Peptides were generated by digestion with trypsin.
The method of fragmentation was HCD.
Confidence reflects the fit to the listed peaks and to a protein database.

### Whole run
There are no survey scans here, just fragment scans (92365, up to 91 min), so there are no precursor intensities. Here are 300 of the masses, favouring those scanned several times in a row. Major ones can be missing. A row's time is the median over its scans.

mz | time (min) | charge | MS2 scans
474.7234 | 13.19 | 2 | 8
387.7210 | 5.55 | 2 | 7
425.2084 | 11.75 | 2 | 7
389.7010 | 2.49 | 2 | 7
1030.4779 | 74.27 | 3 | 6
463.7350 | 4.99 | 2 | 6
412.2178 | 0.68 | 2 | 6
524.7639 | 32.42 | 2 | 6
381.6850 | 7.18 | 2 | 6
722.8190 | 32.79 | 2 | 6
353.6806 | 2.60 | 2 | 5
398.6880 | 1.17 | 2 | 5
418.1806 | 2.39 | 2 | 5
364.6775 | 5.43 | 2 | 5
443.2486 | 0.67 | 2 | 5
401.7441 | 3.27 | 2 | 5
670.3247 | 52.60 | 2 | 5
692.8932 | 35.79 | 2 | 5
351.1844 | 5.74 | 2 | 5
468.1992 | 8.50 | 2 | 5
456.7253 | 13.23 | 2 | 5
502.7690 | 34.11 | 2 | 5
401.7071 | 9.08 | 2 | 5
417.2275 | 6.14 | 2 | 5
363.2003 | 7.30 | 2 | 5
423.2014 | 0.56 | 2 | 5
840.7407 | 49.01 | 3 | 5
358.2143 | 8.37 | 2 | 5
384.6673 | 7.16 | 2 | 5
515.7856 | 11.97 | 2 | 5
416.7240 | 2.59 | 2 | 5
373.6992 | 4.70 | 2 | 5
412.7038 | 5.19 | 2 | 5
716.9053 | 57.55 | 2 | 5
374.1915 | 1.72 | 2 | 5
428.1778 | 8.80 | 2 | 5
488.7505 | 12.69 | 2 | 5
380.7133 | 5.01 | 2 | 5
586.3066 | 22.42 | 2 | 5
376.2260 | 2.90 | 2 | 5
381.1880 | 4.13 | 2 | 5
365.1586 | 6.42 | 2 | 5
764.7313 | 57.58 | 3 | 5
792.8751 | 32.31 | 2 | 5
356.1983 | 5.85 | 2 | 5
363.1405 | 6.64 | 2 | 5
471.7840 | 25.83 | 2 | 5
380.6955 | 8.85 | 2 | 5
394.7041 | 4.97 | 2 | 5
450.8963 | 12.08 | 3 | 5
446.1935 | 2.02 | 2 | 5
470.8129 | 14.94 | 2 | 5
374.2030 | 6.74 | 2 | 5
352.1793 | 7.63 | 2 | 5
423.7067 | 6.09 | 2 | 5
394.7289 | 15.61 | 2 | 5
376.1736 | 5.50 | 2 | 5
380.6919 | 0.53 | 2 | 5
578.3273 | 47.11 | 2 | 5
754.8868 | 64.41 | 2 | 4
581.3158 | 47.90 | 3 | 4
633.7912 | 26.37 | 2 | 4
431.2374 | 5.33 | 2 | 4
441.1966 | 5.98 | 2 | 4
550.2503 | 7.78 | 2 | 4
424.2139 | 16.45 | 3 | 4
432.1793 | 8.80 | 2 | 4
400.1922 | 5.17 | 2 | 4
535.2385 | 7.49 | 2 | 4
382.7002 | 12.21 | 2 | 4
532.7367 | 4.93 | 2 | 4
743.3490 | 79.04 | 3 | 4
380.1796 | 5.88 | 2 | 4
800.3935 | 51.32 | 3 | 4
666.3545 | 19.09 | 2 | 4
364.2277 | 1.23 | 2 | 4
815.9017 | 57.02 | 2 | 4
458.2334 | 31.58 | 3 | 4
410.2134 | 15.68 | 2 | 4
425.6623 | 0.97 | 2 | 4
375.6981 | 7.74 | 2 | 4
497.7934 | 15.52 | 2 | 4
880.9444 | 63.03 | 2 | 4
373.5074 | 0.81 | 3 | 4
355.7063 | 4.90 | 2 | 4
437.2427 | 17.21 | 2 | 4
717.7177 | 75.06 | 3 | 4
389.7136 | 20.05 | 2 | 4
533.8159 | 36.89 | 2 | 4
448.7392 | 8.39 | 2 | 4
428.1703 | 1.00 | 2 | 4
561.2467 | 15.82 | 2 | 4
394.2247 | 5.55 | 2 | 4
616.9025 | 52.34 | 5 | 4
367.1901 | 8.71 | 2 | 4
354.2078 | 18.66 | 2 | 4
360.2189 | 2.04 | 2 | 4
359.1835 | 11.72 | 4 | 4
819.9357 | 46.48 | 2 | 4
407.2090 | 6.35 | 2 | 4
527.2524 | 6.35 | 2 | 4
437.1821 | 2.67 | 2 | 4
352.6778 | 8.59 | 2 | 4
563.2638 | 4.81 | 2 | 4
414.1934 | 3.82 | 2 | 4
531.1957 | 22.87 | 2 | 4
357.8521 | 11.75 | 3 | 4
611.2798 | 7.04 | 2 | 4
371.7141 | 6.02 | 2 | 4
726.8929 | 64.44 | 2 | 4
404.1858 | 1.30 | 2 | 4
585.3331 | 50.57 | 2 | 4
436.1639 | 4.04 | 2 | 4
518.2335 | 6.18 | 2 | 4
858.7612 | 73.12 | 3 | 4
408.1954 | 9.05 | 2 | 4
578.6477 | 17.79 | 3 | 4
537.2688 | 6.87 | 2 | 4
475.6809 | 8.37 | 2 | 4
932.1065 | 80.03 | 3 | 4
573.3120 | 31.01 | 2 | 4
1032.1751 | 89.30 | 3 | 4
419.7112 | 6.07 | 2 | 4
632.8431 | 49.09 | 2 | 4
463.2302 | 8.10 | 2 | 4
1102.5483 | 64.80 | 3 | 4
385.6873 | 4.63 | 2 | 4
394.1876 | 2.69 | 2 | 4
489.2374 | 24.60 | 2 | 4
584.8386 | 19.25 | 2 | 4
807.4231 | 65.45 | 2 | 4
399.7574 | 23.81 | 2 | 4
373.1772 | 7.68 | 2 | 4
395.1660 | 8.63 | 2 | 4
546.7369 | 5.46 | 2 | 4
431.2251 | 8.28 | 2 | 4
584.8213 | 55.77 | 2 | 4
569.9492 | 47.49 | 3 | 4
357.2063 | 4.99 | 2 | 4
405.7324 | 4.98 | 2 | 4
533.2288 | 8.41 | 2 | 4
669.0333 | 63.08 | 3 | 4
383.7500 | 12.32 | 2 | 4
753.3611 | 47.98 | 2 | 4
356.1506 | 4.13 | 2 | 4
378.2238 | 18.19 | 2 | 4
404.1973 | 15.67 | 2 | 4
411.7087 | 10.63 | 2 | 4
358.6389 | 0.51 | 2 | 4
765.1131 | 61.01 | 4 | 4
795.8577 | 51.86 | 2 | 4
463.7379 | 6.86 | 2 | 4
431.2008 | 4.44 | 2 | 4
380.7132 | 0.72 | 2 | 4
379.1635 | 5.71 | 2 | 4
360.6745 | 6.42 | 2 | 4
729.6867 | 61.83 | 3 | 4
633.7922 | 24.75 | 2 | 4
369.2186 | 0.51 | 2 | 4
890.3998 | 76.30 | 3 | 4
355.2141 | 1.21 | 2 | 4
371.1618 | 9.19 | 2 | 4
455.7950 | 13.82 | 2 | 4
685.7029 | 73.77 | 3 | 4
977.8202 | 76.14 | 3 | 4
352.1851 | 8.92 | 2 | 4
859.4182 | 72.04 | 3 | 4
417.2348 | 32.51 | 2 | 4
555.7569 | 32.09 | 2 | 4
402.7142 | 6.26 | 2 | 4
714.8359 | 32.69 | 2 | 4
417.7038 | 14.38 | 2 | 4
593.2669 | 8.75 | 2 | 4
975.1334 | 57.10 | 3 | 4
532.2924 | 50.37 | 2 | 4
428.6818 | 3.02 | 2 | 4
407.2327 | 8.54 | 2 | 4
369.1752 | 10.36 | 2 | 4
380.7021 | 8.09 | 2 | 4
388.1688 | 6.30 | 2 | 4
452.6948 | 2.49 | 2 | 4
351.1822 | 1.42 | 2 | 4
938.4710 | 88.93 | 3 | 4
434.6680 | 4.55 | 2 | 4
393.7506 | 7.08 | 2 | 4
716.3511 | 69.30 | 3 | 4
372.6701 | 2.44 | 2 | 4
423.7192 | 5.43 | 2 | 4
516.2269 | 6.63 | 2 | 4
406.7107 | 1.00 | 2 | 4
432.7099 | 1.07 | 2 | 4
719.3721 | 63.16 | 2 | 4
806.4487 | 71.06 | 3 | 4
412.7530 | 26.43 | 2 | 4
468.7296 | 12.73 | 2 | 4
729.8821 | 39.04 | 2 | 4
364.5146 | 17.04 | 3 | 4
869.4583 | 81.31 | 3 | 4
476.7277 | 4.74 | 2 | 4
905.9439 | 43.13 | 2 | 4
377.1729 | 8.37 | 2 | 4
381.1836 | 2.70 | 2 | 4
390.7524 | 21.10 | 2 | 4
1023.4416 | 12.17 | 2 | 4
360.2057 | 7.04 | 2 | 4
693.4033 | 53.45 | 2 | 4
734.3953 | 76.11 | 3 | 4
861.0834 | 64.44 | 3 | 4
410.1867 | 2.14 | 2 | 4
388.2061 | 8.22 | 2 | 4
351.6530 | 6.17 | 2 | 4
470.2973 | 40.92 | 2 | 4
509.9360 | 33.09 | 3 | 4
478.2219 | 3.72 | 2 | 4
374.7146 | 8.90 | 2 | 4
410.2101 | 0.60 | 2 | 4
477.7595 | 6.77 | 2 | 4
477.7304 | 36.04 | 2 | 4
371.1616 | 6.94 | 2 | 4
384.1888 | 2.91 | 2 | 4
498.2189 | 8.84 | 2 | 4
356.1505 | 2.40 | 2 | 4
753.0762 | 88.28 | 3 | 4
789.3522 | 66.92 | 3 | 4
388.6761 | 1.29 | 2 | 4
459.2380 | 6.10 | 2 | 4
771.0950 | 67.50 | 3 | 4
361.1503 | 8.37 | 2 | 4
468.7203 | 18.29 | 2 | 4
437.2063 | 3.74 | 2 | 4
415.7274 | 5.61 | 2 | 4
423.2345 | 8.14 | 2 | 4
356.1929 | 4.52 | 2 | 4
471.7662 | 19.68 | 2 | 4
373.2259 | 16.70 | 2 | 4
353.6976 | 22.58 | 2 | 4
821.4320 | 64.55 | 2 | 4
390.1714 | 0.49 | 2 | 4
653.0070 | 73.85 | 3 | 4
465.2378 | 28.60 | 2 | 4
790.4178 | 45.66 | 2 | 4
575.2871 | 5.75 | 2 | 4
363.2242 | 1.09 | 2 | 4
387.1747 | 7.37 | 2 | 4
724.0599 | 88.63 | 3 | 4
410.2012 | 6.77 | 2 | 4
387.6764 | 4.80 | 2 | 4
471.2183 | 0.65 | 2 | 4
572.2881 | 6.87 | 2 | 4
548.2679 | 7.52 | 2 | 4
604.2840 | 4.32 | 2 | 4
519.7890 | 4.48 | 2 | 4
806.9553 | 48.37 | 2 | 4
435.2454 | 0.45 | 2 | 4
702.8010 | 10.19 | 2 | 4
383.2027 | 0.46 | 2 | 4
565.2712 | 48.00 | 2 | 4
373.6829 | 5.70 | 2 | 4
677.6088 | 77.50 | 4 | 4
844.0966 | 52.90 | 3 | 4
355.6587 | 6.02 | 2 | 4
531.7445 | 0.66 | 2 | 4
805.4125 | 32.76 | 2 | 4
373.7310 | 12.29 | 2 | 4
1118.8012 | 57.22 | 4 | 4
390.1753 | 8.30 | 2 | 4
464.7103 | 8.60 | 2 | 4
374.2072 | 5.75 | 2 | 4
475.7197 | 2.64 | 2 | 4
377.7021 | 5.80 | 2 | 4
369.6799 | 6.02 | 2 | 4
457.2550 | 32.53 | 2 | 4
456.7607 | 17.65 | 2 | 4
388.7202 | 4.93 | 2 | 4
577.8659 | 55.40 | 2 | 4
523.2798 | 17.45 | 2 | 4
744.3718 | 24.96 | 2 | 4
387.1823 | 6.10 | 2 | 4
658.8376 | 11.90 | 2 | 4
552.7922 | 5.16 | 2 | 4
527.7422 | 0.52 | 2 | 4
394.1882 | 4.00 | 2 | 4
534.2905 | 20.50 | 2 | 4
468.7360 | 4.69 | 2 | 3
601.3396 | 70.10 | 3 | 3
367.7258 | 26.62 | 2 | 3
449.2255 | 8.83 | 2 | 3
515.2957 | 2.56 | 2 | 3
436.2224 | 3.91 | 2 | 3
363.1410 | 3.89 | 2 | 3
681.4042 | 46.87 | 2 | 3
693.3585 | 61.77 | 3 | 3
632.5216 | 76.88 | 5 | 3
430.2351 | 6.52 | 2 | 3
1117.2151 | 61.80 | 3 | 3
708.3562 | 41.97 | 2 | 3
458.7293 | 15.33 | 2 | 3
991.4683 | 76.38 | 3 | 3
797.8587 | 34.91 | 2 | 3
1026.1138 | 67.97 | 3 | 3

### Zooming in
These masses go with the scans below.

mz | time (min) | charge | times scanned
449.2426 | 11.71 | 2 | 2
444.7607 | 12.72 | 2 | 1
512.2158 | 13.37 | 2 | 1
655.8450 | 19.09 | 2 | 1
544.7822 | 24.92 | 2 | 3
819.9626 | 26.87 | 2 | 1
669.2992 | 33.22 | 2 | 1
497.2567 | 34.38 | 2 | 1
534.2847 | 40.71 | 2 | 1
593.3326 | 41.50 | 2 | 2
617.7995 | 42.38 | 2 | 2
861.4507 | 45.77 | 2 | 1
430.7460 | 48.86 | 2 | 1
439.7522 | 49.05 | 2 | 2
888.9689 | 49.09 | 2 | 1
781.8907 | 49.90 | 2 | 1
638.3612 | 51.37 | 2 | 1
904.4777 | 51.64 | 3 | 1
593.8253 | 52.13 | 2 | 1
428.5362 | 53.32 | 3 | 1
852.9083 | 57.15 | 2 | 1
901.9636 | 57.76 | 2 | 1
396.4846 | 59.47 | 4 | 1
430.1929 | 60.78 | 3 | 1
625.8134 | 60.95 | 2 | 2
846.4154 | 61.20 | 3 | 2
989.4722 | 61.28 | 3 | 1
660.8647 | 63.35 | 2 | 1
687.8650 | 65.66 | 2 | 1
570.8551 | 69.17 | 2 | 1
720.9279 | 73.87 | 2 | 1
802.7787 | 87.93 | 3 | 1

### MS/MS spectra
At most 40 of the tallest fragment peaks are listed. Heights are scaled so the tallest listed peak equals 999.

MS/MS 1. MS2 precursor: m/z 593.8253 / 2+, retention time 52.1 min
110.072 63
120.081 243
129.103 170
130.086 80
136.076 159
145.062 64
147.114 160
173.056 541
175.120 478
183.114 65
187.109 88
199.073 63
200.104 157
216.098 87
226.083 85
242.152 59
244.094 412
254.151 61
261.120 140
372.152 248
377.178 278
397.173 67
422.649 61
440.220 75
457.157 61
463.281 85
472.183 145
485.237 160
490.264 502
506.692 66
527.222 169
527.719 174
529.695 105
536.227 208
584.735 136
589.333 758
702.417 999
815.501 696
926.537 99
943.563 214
Candidate sequences:
* N(deam)GAQLLVLSDR (prob. 98%)
Fragment matches: a2 = 145.062, b2 = 173.056, y1 = 175.120, int. AQ = 200.104, a3 = 216.098, b3-H2O = 226.083, int. QL = 242.152, b3 = 244.094, b4 = 372.152, y3 = 377.178, y8-H2O²⁺ = 463.281, b5 = 485.237, y4 = 490.264, y5 = 589.333, y6 = 702.417, y7 = 815.501, y8-NH3 = 926.537, y8 = 943.563

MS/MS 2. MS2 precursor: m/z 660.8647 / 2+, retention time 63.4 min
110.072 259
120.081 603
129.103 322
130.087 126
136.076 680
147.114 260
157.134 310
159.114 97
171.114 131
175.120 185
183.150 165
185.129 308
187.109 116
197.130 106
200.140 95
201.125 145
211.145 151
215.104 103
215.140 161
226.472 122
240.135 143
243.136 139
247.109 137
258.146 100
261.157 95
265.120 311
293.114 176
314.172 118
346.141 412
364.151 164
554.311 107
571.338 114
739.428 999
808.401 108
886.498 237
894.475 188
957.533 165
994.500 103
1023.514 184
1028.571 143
Candidate sequences:
* LAIEAFEVAMVK (prob. 90%)
Fragment matches: imm F = 120.081, y1-H2O = 129.103, y1-NH3 = 130.087, y1 = 147.114, a2 = 157.134, b2 = 185.129, int. AIE = 314.172, y8 = 894.475, y9 = 1023.514
Likely interfering peptide: EYAAFPAPWLR, charge 2, m/z 660.84; its peaks: y1 = 175.120, b2 = 293.114, b3 = 364.151, y4 = 571.338, y6 = 739.428, y7 = 886.498, y8 = 957.533, y9 = 1028.571

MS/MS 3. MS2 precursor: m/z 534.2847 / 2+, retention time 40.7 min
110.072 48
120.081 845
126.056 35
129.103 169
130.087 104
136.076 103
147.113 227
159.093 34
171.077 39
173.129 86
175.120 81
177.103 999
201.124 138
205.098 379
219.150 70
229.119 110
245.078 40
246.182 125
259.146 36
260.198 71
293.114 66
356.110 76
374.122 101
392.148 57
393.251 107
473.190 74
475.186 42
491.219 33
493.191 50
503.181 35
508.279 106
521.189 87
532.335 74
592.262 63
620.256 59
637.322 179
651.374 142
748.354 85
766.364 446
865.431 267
Candidate sequences:
* MERYEIVK (prob. 35%)
* MERYEVIK (prob. 15%)
* ESSIYEVLK (prob. 10%)
Another sequence also explains some of the peaks.
Fragment matches for the leading candidate: y1-H2O = 129.103, y1-NH3 = 130.087, imm Y = 136.076, y1 = 147.113, y2 = 246.182, y5 = 651.374

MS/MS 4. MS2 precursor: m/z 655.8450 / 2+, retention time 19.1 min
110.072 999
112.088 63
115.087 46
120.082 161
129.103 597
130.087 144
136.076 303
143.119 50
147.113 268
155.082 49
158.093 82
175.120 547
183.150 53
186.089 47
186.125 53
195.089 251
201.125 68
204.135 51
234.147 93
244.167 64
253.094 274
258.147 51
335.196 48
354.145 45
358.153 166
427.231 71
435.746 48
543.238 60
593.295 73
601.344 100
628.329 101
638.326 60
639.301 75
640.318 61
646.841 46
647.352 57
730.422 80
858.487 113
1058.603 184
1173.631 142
Candidate sequences:
* HDTVQAVQLGSR (prob. 90%)
Fragment matches: imm H = 110.072, imm R-NH3 = 112.088, y1-NH3 = 158.093, y1 = 175.120, int. TV = 201.125, b2 = 253.094, int. LGS = 258.147, b3 = 354.145, int. QAVQ = 427.231, precursor-H2O²⁺ = 646.841, y7 = 730.422, y8 = 858.487, y10 = 1058.603, y11 = 1173.631

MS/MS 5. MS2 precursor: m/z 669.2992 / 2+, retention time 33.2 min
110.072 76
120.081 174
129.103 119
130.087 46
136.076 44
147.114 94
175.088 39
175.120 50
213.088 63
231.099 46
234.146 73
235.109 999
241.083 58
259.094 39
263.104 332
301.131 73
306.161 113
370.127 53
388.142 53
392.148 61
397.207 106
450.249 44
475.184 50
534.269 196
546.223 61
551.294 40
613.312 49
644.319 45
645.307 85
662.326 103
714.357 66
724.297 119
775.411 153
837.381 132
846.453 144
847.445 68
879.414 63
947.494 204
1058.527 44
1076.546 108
Candidate sequences:
* EEEIITDSDMR (prob. 90%)
Fragment matches: y1 = 175.120, a2 = 231.099, b2-H2O = 241.083, b2 = 259.094, y2 = 306.161, b3-H2O = 370.127, y6 = 724.297, y7 = 837.381
Likely interfering peptide: DFETAIQHYSK, charge 2, m/z 669.82; its peaks: y1 = 147.114, y2 = 234.146, b2 = 263.104, b3 = 392.148, y3 = 397.207, y4 = 534.269, y5 = 662.326, y6 = 775.411, y7 = 846.453, y8 = 947.494, y9 = 1076.546

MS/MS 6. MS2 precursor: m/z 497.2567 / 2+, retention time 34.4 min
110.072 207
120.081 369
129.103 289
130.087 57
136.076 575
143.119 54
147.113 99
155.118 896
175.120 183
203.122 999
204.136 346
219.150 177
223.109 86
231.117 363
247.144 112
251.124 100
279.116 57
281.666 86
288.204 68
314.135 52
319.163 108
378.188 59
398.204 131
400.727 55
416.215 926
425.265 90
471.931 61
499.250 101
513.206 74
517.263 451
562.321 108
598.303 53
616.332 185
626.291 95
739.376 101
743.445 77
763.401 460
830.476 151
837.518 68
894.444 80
Candidate sequences:
* VMFVTPDGK (prob. 99%)
Fragment matches: imm F = 120.081, y1-H2O = 129.103, y1-NH3 = 130.087, y1 = 147.113, a2 = 203.122, y2 = 204.136, int. FV-CO = 219.150, b2 = 231.117, int. FV = 247.144, int. MF-CO = 251.124, int. MF = 279.116, int. TPD = 314.135, y3 = 319.163, b3 = 378.188, y4-H2O = 398.204, y4 = 416.215, y5-H2O = 499.250, y5 = 517.263, y6 = 616.332, y7 = 763.401, y8 = 894.444

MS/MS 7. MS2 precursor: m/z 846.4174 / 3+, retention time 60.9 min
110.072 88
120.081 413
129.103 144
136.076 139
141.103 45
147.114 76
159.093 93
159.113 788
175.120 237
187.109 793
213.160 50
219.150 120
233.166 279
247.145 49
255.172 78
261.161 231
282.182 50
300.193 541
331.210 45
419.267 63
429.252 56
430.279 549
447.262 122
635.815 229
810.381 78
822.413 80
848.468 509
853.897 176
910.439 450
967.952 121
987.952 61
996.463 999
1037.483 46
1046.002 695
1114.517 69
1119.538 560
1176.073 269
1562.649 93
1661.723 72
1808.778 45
Candidate sequences:
* SVLFVGDLSYADRYEYNDVGVR (prob. 99%)
Fragment matches: imm F = 120.081, imm Y = 136.076, a2 = 159.113, y1 = 175.120, b2 = 187.109, int. VL = 213.160, int. FV-CO = 219.150, int. LF-CO = 233.166, int. FV = 247.145, int. LF = 261.161, b3-H2O = 282.182, b3 = 300.193, y3 = 331.210, a4 = 419.267, b4-H2O = 429.252, y4 = 430.279, b4 = 447.262, y10²⁺ = 635.815, y13²⁺ = 810.381, y7 = 822.413, y14²⁺ = 853.897, y15²⁺ = 910.439, y16²⁺ = 967.952, y17²⁺ = 996.463, y18-NH3²⁺ = 1037.483, y18²⁺ = 1046.002, y9 = 1114.517, y19²⁺ = 1119.538, y20²⁺ = 1176.073

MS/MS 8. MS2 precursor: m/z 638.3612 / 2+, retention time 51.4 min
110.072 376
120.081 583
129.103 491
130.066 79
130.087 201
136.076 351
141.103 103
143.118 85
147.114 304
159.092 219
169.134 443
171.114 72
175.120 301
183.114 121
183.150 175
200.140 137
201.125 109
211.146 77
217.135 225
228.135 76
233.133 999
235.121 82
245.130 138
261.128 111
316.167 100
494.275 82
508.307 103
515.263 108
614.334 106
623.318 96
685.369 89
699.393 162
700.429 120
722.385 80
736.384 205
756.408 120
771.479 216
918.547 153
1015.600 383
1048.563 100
Candidate sequences:
* M(ox)LPFAAQVAAIK (prob. 90%)
Fragment matches: imm F = 120.081, y1-H2O = 129.103, y1-NH3 = 130.087, y1 = 147.114, a2 = 233.133, b2 = 261.128, int. PFA = 316.167, y10²⁺ = 508.307, int. PFAAQ = 515.263, int. PFAAQV = 614.334, y8 = 771.479, y9 = 918.547, y10 = 1015.600

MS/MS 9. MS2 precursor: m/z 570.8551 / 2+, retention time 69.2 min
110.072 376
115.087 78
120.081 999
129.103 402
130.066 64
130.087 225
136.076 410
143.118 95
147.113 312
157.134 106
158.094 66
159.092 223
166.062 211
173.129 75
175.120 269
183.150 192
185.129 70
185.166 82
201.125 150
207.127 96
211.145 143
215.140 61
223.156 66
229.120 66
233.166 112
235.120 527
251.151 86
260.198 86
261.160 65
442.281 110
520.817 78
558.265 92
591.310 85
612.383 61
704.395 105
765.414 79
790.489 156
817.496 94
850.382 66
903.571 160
Candidate sequences:
* LPLLLLEAMK (prob. 99%)
Fragment matches: y1-H2O = 129.103, y1-NH3 = 130.087, y1 = 147.113, a2 = 183.150, b2 = 211.145, y5 = 591.310, y6 = 704.395, y7 = 817.496

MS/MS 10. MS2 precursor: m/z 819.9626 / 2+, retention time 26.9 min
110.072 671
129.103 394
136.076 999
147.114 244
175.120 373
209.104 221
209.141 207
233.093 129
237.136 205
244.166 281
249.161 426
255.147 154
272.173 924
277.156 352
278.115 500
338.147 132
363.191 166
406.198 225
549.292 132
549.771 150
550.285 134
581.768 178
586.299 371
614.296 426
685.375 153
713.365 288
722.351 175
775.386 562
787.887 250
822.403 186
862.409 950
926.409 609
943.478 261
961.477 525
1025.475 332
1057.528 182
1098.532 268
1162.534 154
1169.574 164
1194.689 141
Candidate sequences:
* LLRPGGTVAITDNSPK (prob. 40%)
* ILRPGGTVAITDNSPK (prob. 15%)
Leucine and isoleucine cannot be told apart here.
Fragment matches for the leading candidate: y1-H2O = 129.103, y1 = 147.114, y2 = 244.166, b12 = 1194.689

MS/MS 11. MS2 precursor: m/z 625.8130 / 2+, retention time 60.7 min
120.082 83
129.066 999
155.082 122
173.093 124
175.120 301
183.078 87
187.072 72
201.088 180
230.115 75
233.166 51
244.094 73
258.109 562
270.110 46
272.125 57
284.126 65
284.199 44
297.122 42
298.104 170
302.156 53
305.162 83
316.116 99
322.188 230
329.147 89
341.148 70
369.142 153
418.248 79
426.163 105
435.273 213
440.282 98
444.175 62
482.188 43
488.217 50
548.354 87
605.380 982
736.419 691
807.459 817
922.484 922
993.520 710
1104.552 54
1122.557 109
Candidate sequences:
* GAEADAMGLLFR (prob. 99%)
Fragment matches: imm F = 120.082, b2 = 129.066, int. AE-CO = 173.093, y1 = 175.120, int. AE-H2O = 183.078, int. AD = 187.072, int. AE = 201.088, a3 = 230.115, b3 = 258.109, int. AEA = 272.125, int. GLL = 284.199, int. EAD-H2O = 298.104, int. MGL = 302.156, y2-NH3 = 305.162, int. EAD = 316.116, y2 = 322.188, b4 = 329.147, y3-NH3 = 418.248, b5-H2O = 426.163, y3 = 435.273, b5 = 444.175, y4 = 548.354, y5 = 605.380, y6 = 736.419, y7 = 807.459, y8 = 922.484, y9 = 993.520, y10-H2O = 1104.552, y10 = 1122.557

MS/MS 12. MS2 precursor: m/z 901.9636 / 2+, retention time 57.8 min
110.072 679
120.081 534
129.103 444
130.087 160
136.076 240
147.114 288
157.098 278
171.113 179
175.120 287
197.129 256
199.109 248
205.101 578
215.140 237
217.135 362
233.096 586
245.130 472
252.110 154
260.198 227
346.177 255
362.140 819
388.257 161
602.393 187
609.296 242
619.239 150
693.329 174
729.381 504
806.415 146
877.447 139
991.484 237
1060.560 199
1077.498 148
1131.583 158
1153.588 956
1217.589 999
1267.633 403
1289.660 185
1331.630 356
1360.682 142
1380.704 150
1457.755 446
Candidate sequences:
* FPTPADNDETLTLQLK (prob. 99%)
Fragment matches: imm F = 120.081, y1-H2O = 129.103, y1-NH3 = 130.087, y1 = 147.114, a2 = 217.135, b2 = 245.130, y2 = 260.198, b3 = 346.177, y3 = 388.257, y5 = 602.393, y13²⁺ = 729.381, y11 = 1289.660, y13 = 1457.755

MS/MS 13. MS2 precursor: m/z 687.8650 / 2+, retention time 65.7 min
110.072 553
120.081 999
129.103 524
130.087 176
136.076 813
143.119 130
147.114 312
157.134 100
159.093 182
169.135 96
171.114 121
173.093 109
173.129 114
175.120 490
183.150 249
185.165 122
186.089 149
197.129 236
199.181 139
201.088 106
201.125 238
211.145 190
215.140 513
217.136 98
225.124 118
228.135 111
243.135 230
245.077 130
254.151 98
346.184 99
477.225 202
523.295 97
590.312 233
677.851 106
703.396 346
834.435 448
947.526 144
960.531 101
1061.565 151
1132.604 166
Candidate sequences:
* ELANLMLIMGNR (prob. 99%)
Fragment matches: y1 = 175.120, a2 = 215.140, b2-H2O = 225.124, b2 = 243.135, y3 = 346.184, y4 = 477.225, b5-H2O = 523.295, y5 = 590.312, y6 = 703.396, y7 = 834.435, y8 = 947.526, y9 = 1061.565, y10 = 1132.604

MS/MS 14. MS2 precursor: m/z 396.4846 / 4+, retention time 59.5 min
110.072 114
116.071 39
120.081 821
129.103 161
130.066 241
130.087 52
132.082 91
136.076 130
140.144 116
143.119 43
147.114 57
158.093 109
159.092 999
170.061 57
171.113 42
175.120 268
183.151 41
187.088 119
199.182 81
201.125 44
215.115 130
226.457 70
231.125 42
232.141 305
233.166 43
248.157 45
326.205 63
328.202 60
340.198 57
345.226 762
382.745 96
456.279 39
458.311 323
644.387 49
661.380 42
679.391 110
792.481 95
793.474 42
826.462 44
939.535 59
Candidate sequences:
* GKHSIGVLFWLLGR (prob. 99%)
Fragment matches: imm H = 110.072, imm F = 120.081, int. IG-CO = 143.119, y1-NH3 = 158.093, imm W = 159.092, int. IG = 171.113, y1 = 175.120, int. SI = 201.125, y2-NH3 = 215.115, y2 = 232.141, y3-NH3 = 328.202, b7²⁺ = 340.198, y3 = 345.226, y4 = 458.311, y5 = 644.387, b7-H2O = 661.380, b7 = 679.391, b8 = 792.481, b9 = 939.535

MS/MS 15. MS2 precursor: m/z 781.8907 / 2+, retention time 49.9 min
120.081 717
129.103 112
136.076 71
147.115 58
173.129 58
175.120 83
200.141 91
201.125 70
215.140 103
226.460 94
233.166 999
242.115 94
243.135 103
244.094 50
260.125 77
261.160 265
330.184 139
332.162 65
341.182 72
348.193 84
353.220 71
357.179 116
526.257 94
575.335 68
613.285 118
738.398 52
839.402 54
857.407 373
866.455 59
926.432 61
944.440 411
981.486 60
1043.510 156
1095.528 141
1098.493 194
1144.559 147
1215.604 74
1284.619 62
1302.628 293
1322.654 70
Candidate sequences:
* FISATVSPFSSYEK (prob. 99%)
Fragment matches: imm F = 120.081, y1-H2O = 129.103, imm Y = 136.076, y1 = 147.115, int. IS-CO = 173.129, int. IS = 201.125, a2 = 233.166, int. SAT-H2O = 242.115, int. SAT = 260.125, b2 = 261.160, b3-H2O = 330.184, int. SPF = 332.162, b3 = 348.193, y4 = 526.257, y5 = 613.285, y7-H2O = 839.402, y7 = 857.407, y8-H2O = 926.432, y8 = 944.440, y9 = 1043.510, y10 = 1144.559, y11 = 1215.604, y12-H2O = 1284.619, y12 = 1302.628

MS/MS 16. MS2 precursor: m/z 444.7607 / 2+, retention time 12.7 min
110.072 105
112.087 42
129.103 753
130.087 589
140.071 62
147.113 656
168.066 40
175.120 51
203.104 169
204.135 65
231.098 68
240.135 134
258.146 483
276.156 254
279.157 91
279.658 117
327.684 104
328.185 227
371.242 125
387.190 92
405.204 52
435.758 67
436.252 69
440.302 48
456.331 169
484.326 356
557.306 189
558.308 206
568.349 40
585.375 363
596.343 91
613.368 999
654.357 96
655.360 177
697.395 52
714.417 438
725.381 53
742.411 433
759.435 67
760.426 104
Candidate sequences:
* RLTLEEK (prob. 65%)
Fragment matches: imm R-NH3 = 112.087, y1-H2O = 129.103, y1-NH3 = 130.087, y1 = 147.113, y2-H2O = 258.146, y2 = 276.156, b3 = 371.242, y3-H2O = 387.190, y3 = 405.204, precursor-H2O²⁺ = 435.758, precursor-NH3²⁺ = 436.252, a4 = 456.331, b4 = 484.326, a5 = 585.375, b5-NH3 = 596.343, b5 = 613.368, a6 = 714.417, b6-NH3 = 725.381, b6 = 742.411

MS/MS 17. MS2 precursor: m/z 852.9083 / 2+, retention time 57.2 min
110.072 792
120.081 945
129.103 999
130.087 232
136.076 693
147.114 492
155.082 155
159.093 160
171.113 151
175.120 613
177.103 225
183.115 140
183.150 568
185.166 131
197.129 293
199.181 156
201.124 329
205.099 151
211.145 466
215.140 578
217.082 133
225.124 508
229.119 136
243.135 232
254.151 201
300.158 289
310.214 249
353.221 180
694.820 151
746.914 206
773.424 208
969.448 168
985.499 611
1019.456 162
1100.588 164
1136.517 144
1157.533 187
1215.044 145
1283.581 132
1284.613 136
Candidate sequences:
* GFESGELPDGLGEELR (prob. 90%)
Fragment matches: imm F = 120.081, y1 = 175.120, a2 = 177.103, b2 = 205.099, int. GEL = 300.158, y7 = 773.424, y9 = 985.499

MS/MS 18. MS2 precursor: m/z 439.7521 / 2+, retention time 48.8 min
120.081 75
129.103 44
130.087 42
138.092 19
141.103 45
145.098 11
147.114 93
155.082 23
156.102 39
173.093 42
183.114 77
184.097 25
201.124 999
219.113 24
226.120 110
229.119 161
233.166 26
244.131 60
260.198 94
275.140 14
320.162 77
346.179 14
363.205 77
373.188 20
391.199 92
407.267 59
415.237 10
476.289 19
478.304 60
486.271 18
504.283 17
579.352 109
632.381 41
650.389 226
Candidate sequences:
* DLATAFIK (prob. 99%)
Fragment matches: imm F = 120.081, y1-H2O = 129.103, y1-NH3 = 130.087, int. AT-CO = 145.098, y1 = 147.114, int. AT-H2O = 155.082, int. AT = 173.093, a2 = 201.124, int. AF = 219.113, int. ATA-H2O = 226.120, b2 = 229.119, int. ATA = 244.131, y2 = 260.198, int. TAF = 320.162, int. ATAF = 391.199, y3 = 407.267, y4 = 478.304, y5 = 579.352, y6-H2O = 632.381, y6 = 650.389

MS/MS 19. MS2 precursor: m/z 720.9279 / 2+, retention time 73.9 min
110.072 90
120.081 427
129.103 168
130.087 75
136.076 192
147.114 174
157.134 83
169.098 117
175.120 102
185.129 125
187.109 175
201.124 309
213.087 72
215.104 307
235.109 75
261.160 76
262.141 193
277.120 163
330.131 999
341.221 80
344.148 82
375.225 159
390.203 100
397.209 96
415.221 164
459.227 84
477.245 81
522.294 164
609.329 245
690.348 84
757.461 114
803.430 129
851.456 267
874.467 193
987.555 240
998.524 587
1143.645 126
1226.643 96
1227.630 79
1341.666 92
Candidate sequences:
* LALGVLALEDALSR (prob. 99%)
Fragment matches: a2 = 157.134, y1 = 175.120, b2 = 185.129, y6 = 690.348, y7 = 803.430, y8 = 874.467, y9 = 987.555, y11 = 1143.645

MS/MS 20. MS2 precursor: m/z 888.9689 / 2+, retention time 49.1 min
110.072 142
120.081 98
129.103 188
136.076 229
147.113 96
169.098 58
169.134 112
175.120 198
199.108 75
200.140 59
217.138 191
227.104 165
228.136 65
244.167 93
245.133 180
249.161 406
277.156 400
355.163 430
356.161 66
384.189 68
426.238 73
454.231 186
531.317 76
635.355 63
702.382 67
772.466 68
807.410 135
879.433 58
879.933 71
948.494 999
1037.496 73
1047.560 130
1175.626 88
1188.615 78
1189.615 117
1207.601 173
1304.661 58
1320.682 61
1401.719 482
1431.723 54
Candidate sequences:
* YIVPEQVPAQYGGLSR (prob. 90%)
Fragment matches: imm Y = 136.076, int. PA = 169.098, y1 = 175.120, int. PE-CO = 199.108, int. QV-CO = 200.140, int. PE = 227.104, int. QV = 228.136, a2 = 249.161, b2 = 277.156, int. PEQ = 355.163, int. VPEQ = 454.231, y9 = 948.494, y10 = 1047.560, y11 = 1175.626, y12 = 1304.661, y13 = 1401.719

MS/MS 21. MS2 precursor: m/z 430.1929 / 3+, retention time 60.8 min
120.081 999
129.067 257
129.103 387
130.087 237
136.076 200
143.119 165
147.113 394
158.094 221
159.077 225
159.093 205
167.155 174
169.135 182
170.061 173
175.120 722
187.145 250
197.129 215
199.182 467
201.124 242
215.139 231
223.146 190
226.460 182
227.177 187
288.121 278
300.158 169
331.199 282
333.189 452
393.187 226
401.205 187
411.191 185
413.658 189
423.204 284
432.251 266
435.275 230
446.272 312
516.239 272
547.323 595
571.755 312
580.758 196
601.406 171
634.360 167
Candidate sequences: unknown

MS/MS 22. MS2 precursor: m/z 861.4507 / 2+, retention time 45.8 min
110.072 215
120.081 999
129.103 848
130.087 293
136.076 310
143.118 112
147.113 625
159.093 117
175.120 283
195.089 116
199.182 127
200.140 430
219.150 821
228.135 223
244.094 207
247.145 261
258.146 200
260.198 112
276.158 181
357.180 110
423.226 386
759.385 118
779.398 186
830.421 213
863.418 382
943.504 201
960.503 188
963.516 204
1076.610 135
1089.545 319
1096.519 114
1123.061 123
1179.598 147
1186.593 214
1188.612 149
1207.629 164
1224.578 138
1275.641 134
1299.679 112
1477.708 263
Candidate sequences:
* KSNGQMLAINEIFEK (prob. 75%)
* KANGQM(ox)LAINEIFEK (prob. 20%)
Another sequence also explains some of the peaks.
Fragment matches for the leading candidate: imm F = 120.081, y1-H2O = 129.103, y1-NH3 = 130.087, y1 = 147.113, int. IN-CO = 200.140, int. IN = 228.135, int. NE = 244.094, y2-H2O = 258.146, y2 = 276.158, int. INE = 357.180, y3 = 423.226, b7 = 759.385, y6 = 779.398, b8 = 830.421, b9 = 943.504, y8 = 963.516, y9 = 1076.610, b11 = 1186.593, b12 = 1299.679

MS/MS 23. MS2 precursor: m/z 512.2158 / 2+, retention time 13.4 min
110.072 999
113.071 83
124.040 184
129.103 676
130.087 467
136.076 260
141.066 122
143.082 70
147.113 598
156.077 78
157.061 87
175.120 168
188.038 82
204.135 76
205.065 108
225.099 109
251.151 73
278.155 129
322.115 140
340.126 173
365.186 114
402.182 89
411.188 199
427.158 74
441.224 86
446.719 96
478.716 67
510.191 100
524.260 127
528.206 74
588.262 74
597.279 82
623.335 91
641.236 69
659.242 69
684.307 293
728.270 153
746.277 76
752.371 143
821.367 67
Candidate sequences:
* SDHSTMSMK (prob. 99%)
Fragment matches: imm H = 110.072, y1-H2O = 129.103, y1-NH3 = 130.087, y1 = 147.113, int. HS = 225.099, y2 = 278.155, b3-H2O = 322.115, b3 = 340.126, y3 = 365.186, y7-H2O²⁺ = 402.182, y7²⁺ = 411.188, b4 = 427.158, b5-H2O = 510.191, b5 = 528.206, y5 = 597.279, b6-H2O = 641.236, b6 = 659.242, y6 = 684.307, b7-H2O = 728.270, b7 = 746.277, y7 = 821.367

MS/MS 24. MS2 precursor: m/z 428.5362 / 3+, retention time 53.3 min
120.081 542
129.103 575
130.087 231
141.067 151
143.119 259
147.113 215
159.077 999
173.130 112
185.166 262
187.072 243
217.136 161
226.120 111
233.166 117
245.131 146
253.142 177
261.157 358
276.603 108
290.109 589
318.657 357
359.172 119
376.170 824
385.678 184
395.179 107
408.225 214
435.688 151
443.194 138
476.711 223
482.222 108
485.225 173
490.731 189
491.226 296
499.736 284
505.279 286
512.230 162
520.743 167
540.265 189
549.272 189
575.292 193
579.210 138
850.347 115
Candidate sequences:
* DAVLDGGIPFNK + a calcium ion in place of two protons (+37.947 Da) (site open) (prob. 90%)
Fragment matches: imm F = 120.081, y1-H2O = 129.103, y1-NH3 = 130.087, y1 = 147.113, a2 = 159.077, b2 = 187.072, int. PF-CO = 217.136, int. PF = 245.131, y4²⁺ = 253.142, y2 = 261.157, int. PFN = 359.172, y3 = 408.225, y8²⁺ = 443.194, y9-H2O²⁺ = 490.731, y9-NH3²⁺ = 491.226, y9²⁺ = 499.736, y4 = 505.279, y10-H2O²⁺ = 540.265, y10²⁺ = 549.272

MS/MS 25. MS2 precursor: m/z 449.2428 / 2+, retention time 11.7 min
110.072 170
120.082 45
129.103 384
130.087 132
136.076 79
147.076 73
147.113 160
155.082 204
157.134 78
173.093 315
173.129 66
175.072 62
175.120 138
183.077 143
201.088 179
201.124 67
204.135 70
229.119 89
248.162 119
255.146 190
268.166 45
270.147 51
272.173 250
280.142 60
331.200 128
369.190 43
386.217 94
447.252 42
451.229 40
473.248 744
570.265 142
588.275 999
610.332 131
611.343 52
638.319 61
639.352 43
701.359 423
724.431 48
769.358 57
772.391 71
Candidate sequences:
* SSIAAHPSK (prob. 85%)
Fragment matches: imm H = 110.072, y1-H2O = 129.103, y1-NH3 = 130.087, a2 = 147.076, y1 = 147.113, b2 = 175.072, y5²⁺ = 270.147, y3 = 331.200, y4-NH3 = 451.229, y6 = 610.332

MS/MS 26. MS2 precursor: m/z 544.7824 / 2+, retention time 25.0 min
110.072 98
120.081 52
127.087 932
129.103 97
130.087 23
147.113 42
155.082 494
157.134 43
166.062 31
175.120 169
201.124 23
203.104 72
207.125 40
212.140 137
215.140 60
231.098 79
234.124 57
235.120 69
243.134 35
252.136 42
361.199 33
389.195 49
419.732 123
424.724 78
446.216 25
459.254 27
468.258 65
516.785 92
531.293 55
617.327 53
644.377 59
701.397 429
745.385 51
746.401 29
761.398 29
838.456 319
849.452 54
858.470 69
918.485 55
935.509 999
Candidate sequences:
* TELQEEIAR (prob. 90%)
Fragment matches: y1 = 175.120, a2 = 203.104, b2 = 231.098, y5 = 617.327, y6 = 745.385, y7 = 858.470

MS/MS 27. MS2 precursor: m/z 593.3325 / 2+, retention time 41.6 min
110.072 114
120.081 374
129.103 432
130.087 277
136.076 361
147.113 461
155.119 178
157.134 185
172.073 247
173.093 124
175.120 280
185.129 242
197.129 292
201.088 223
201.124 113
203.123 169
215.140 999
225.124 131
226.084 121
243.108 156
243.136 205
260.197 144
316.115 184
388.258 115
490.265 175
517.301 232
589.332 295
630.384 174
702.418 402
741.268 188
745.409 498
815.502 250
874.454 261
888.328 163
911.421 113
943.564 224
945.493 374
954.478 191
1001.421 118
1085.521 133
Compared with scan 1, the neutral mass is about 0.99 Da lighter. Recurring here: that scan's y1, y4, y5, y6, y7 and y8. Moved by the same mass: scan 1's b2 to 172.073, b3 to 243.108.
Candidate sequences:
* NGAQLLVLSDR (prob. 99%)
Fragment matches: b2 = 172.073, y1 = 175.120, b3-NH3 = 226.084, b3 = 243.108, y4 = 490.265, y5 = 589.332, y6 = 702.418, y7 = 815.502, y8 = 943.564
Likely interfering peptide: ELAEDIEQLK, charge 2, m/z 594.31; its peaks: y1 = 147.113, b2 = 243.136, y2 = 260.197, y3 = 388.258, y4 = 517.301, y5 = 630.384, y6 = 745.409, y7 = 874.454, y8 = 945.493

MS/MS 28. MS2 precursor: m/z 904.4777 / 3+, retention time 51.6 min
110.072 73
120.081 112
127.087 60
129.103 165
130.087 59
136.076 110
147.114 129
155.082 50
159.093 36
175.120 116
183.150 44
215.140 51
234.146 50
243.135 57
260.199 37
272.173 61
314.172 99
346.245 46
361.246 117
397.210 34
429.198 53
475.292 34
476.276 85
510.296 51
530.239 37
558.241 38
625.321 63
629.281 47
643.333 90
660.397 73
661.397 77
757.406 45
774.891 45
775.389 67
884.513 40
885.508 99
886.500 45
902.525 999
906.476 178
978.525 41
Candidate sequences:
* GPGPLDEEGNRKPLSVSPGNTVLYSK (prob. 40%)
* GPGPIDEEGNRKPLSVSPGNTVLYSK (prob. 20%)
Leucine and isoleucine cannot be told apart here.
Fragment matches for the leading candidate: a2 = 127.087, y1-H2O = 129.103, y1-NH3 = 130.087, imm Y = 136.076, y1 = 147.114, b2 = 155.082, y2 = 234.146, y3 = 397.210, y4 = 510.296, y9 = 978.525

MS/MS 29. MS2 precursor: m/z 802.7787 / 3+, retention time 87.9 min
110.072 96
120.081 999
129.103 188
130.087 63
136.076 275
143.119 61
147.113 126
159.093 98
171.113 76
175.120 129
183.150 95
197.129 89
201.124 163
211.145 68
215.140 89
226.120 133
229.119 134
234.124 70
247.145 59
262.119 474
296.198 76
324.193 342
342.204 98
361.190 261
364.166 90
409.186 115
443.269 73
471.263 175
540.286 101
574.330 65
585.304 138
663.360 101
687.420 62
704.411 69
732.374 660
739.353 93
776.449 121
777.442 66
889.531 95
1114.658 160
Candidate sequences:
* TPVYLIVEETFPQLLNIFNR (prob. 40%)
Fragment matches: imm F = 120.081, imm Y = 136.076, a2 = 171.113, y1 = 175.120, int. IVE-H2O = 324.193, int. IVE = 342.204, b5 = 574.330, y5 = 663.360, b6 = 687.420, y6 = 776.449, y7 = 889.531, y9 = 1114.658

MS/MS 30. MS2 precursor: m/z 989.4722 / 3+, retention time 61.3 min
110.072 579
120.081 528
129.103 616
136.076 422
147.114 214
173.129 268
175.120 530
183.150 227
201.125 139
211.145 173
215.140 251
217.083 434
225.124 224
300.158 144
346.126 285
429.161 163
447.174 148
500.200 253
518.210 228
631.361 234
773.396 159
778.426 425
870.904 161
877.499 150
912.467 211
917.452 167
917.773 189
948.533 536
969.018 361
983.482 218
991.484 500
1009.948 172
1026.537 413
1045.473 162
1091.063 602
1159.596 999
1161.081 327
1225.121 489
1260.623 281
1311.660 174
Candidate sequences:
* TDETAMHEDLVNRLDYDAVFGTALNR (prob. 99%)
Fragment matches: imm H = 110.072, imm F = 120.081, imm Y = 136.076, y1 = 175.120, b2 = 217.083, b3 = 346.126, b4-H2O = 429.161, b4 = 447.174, b5-H2O = 500.200, b5 = 518.210, y6 = 631.361, y7 = 778.426, b15²⁺ = 870.904, y8 = 877.499, y16²⁺ = 912.467, y24³⁺ = 917.452, y9 = 948.533, y17²⁺ = 969.018, precursor-H2O³⁺ = 983.482, b17²⁺ = 1009.948, y18²⁺ = 1026.537, b18²⁺ = 1045.473, y19²⁺ = 1091.063, y20²⁺ = 1159.596, y21²⁺ = 1225.121, y22²⁺ = 1260.623

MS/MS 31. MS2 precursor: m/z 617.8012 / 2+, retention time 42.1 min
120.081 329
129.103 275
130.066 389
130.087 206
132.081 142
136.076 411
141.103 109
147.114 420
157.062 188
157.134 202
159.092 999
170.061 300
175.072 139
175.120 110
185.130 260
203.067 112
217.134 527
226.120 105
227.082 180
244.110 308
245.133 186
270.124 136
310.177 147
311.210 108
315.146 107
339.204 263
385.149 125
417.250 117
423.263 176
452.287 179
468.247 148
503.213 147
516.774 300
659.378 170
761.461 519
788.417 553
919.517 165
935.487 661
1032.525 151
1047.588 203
Candidate sequences:
* SDPFEEINGVK (prob. 99%)
Fragment matches: imm F = 120.081, y1-H2O = 129.103, y1-NH3 = 130.087, y1 = 147.114, a2 = 175.072, b2 = 203.067, y4 = 417.250, y8²⁺ = 468.247, int. PFEE = 503.213, y9²⁺ = 516.774, y6 = 659.378, y7 = 788.417, y8 = 935.487
Likely interfering peptide: WGASAPAGIIYK, charge 2, m/z 617.33; its peaks: b2 = 244.110, y2 = 310.177, b3 = 315.146, y3 = 423.263, y7 = 761.461, y11 = 1047.588

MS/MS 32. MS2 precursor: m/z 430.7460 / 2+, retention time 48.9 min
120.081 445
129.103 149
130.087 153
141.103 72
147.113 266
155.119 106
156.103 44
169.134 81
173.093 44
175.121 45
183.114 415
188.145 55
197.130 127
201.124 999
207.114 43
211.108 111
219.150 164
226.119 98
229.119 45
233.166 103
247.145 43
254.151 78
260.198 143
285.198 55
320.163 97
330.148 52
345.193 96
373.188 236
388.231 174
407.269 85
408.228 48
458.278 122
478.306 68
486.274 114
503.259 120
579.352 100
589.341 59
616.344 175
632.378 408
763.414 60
Compared with scan 18, the neutral mass is about 18.01 Da lighter. Recurring here: that scan's b2, y1, y2, y3 and y4. Moved by the same mass: scan 18's y6 to 632.378.
Candidate sequences:
* DLAT(-h2o)AFIK (prob. 60%)
* D(-h2o)LATAFIK (prob. 10%)
The peaks do not settle the modification site.
Fragment matches for the leading candidate: imm F = 120.081, y1-H2O = 129.103, y1-NH3 = 130.087, y1 = 147.113, a2 = 201.124, b2-H2O = 211.108, int. AT(-h2o)A = 226.119, b2 = 229.119, y2 = 260.198, int. AT(-h2o)AF = 373.188, y3 = 407.269, y4 = 478.306, y6 = 632.378

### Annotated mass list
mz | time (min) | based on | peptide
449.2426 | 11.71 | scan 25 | SSIAAHPSK
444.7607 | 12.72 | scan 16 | RLTLEEK (uncertain)
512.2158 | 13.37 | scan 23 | SDHSTMSMK
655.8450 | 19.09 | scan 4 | HDTVQAVQLGSR
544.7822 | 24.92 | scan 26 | TELQEEIAR
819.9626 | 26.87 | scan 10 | LLRPGGTVAITDNSPK (only a guess)
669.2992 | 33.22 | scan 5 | EEEIITDSDMR
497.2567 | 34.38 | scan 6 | VMFVTPDGK
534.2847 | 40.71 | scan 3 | MERYEIVK (only a guess)
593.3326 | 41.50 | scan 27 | NGAQLLVLSDR
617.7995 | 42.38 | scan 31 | SDPFEEINGVK
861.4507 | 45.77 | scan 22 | KSNGQMLAINEIFEK (uncertain)
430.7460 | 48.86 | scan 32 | DLAT(-h2o)AFIK (uncertain)
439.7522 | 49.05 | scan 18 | DLATAFIK
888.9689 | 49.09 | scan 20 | YIVPEQVPAQYGGLSR
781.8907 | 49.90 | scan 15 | FISATVSPFSSYEK
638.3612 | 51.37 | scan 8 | M(ox)LPFAAQVAAIK
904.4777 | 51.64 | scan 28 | GPGPLDEEGNRKPLSVSPGNTVLYSK (only a guess)
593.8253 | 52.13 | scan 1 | N(deam)GAQLLVLSDR
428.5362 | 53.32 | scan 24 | DAVLDGGIPFNK plus a calcium ion in place of two protons (+37.947 Da), site not determined
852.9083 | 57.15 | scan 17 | GFESGELPDGLGEELR
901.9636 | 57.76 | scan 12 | FPTPADNDETLTLQLK
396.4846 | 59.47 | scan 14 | GKHSIGVLFWLLGR
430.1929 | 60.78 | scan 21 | not assigned
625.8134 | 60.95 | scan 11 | GAEADAMGLLFR
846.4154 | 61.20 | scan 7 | SVLFVGDLSYADRYEYNDVGVR
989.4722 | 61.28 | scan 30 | TDETAMHEDLVNRLDYDAVFGTALNR
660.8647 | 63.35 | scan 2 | LAIEAFEVAMVK
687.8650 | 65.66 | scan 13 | ELANLMLIMGNR
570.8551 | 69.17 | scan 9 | LPLLLLEAMK
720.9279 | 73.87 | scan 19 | LALGVLALEDALSR
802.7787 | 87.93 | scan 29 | TPVYLIVEETFPQLLNIFNR (only a guess)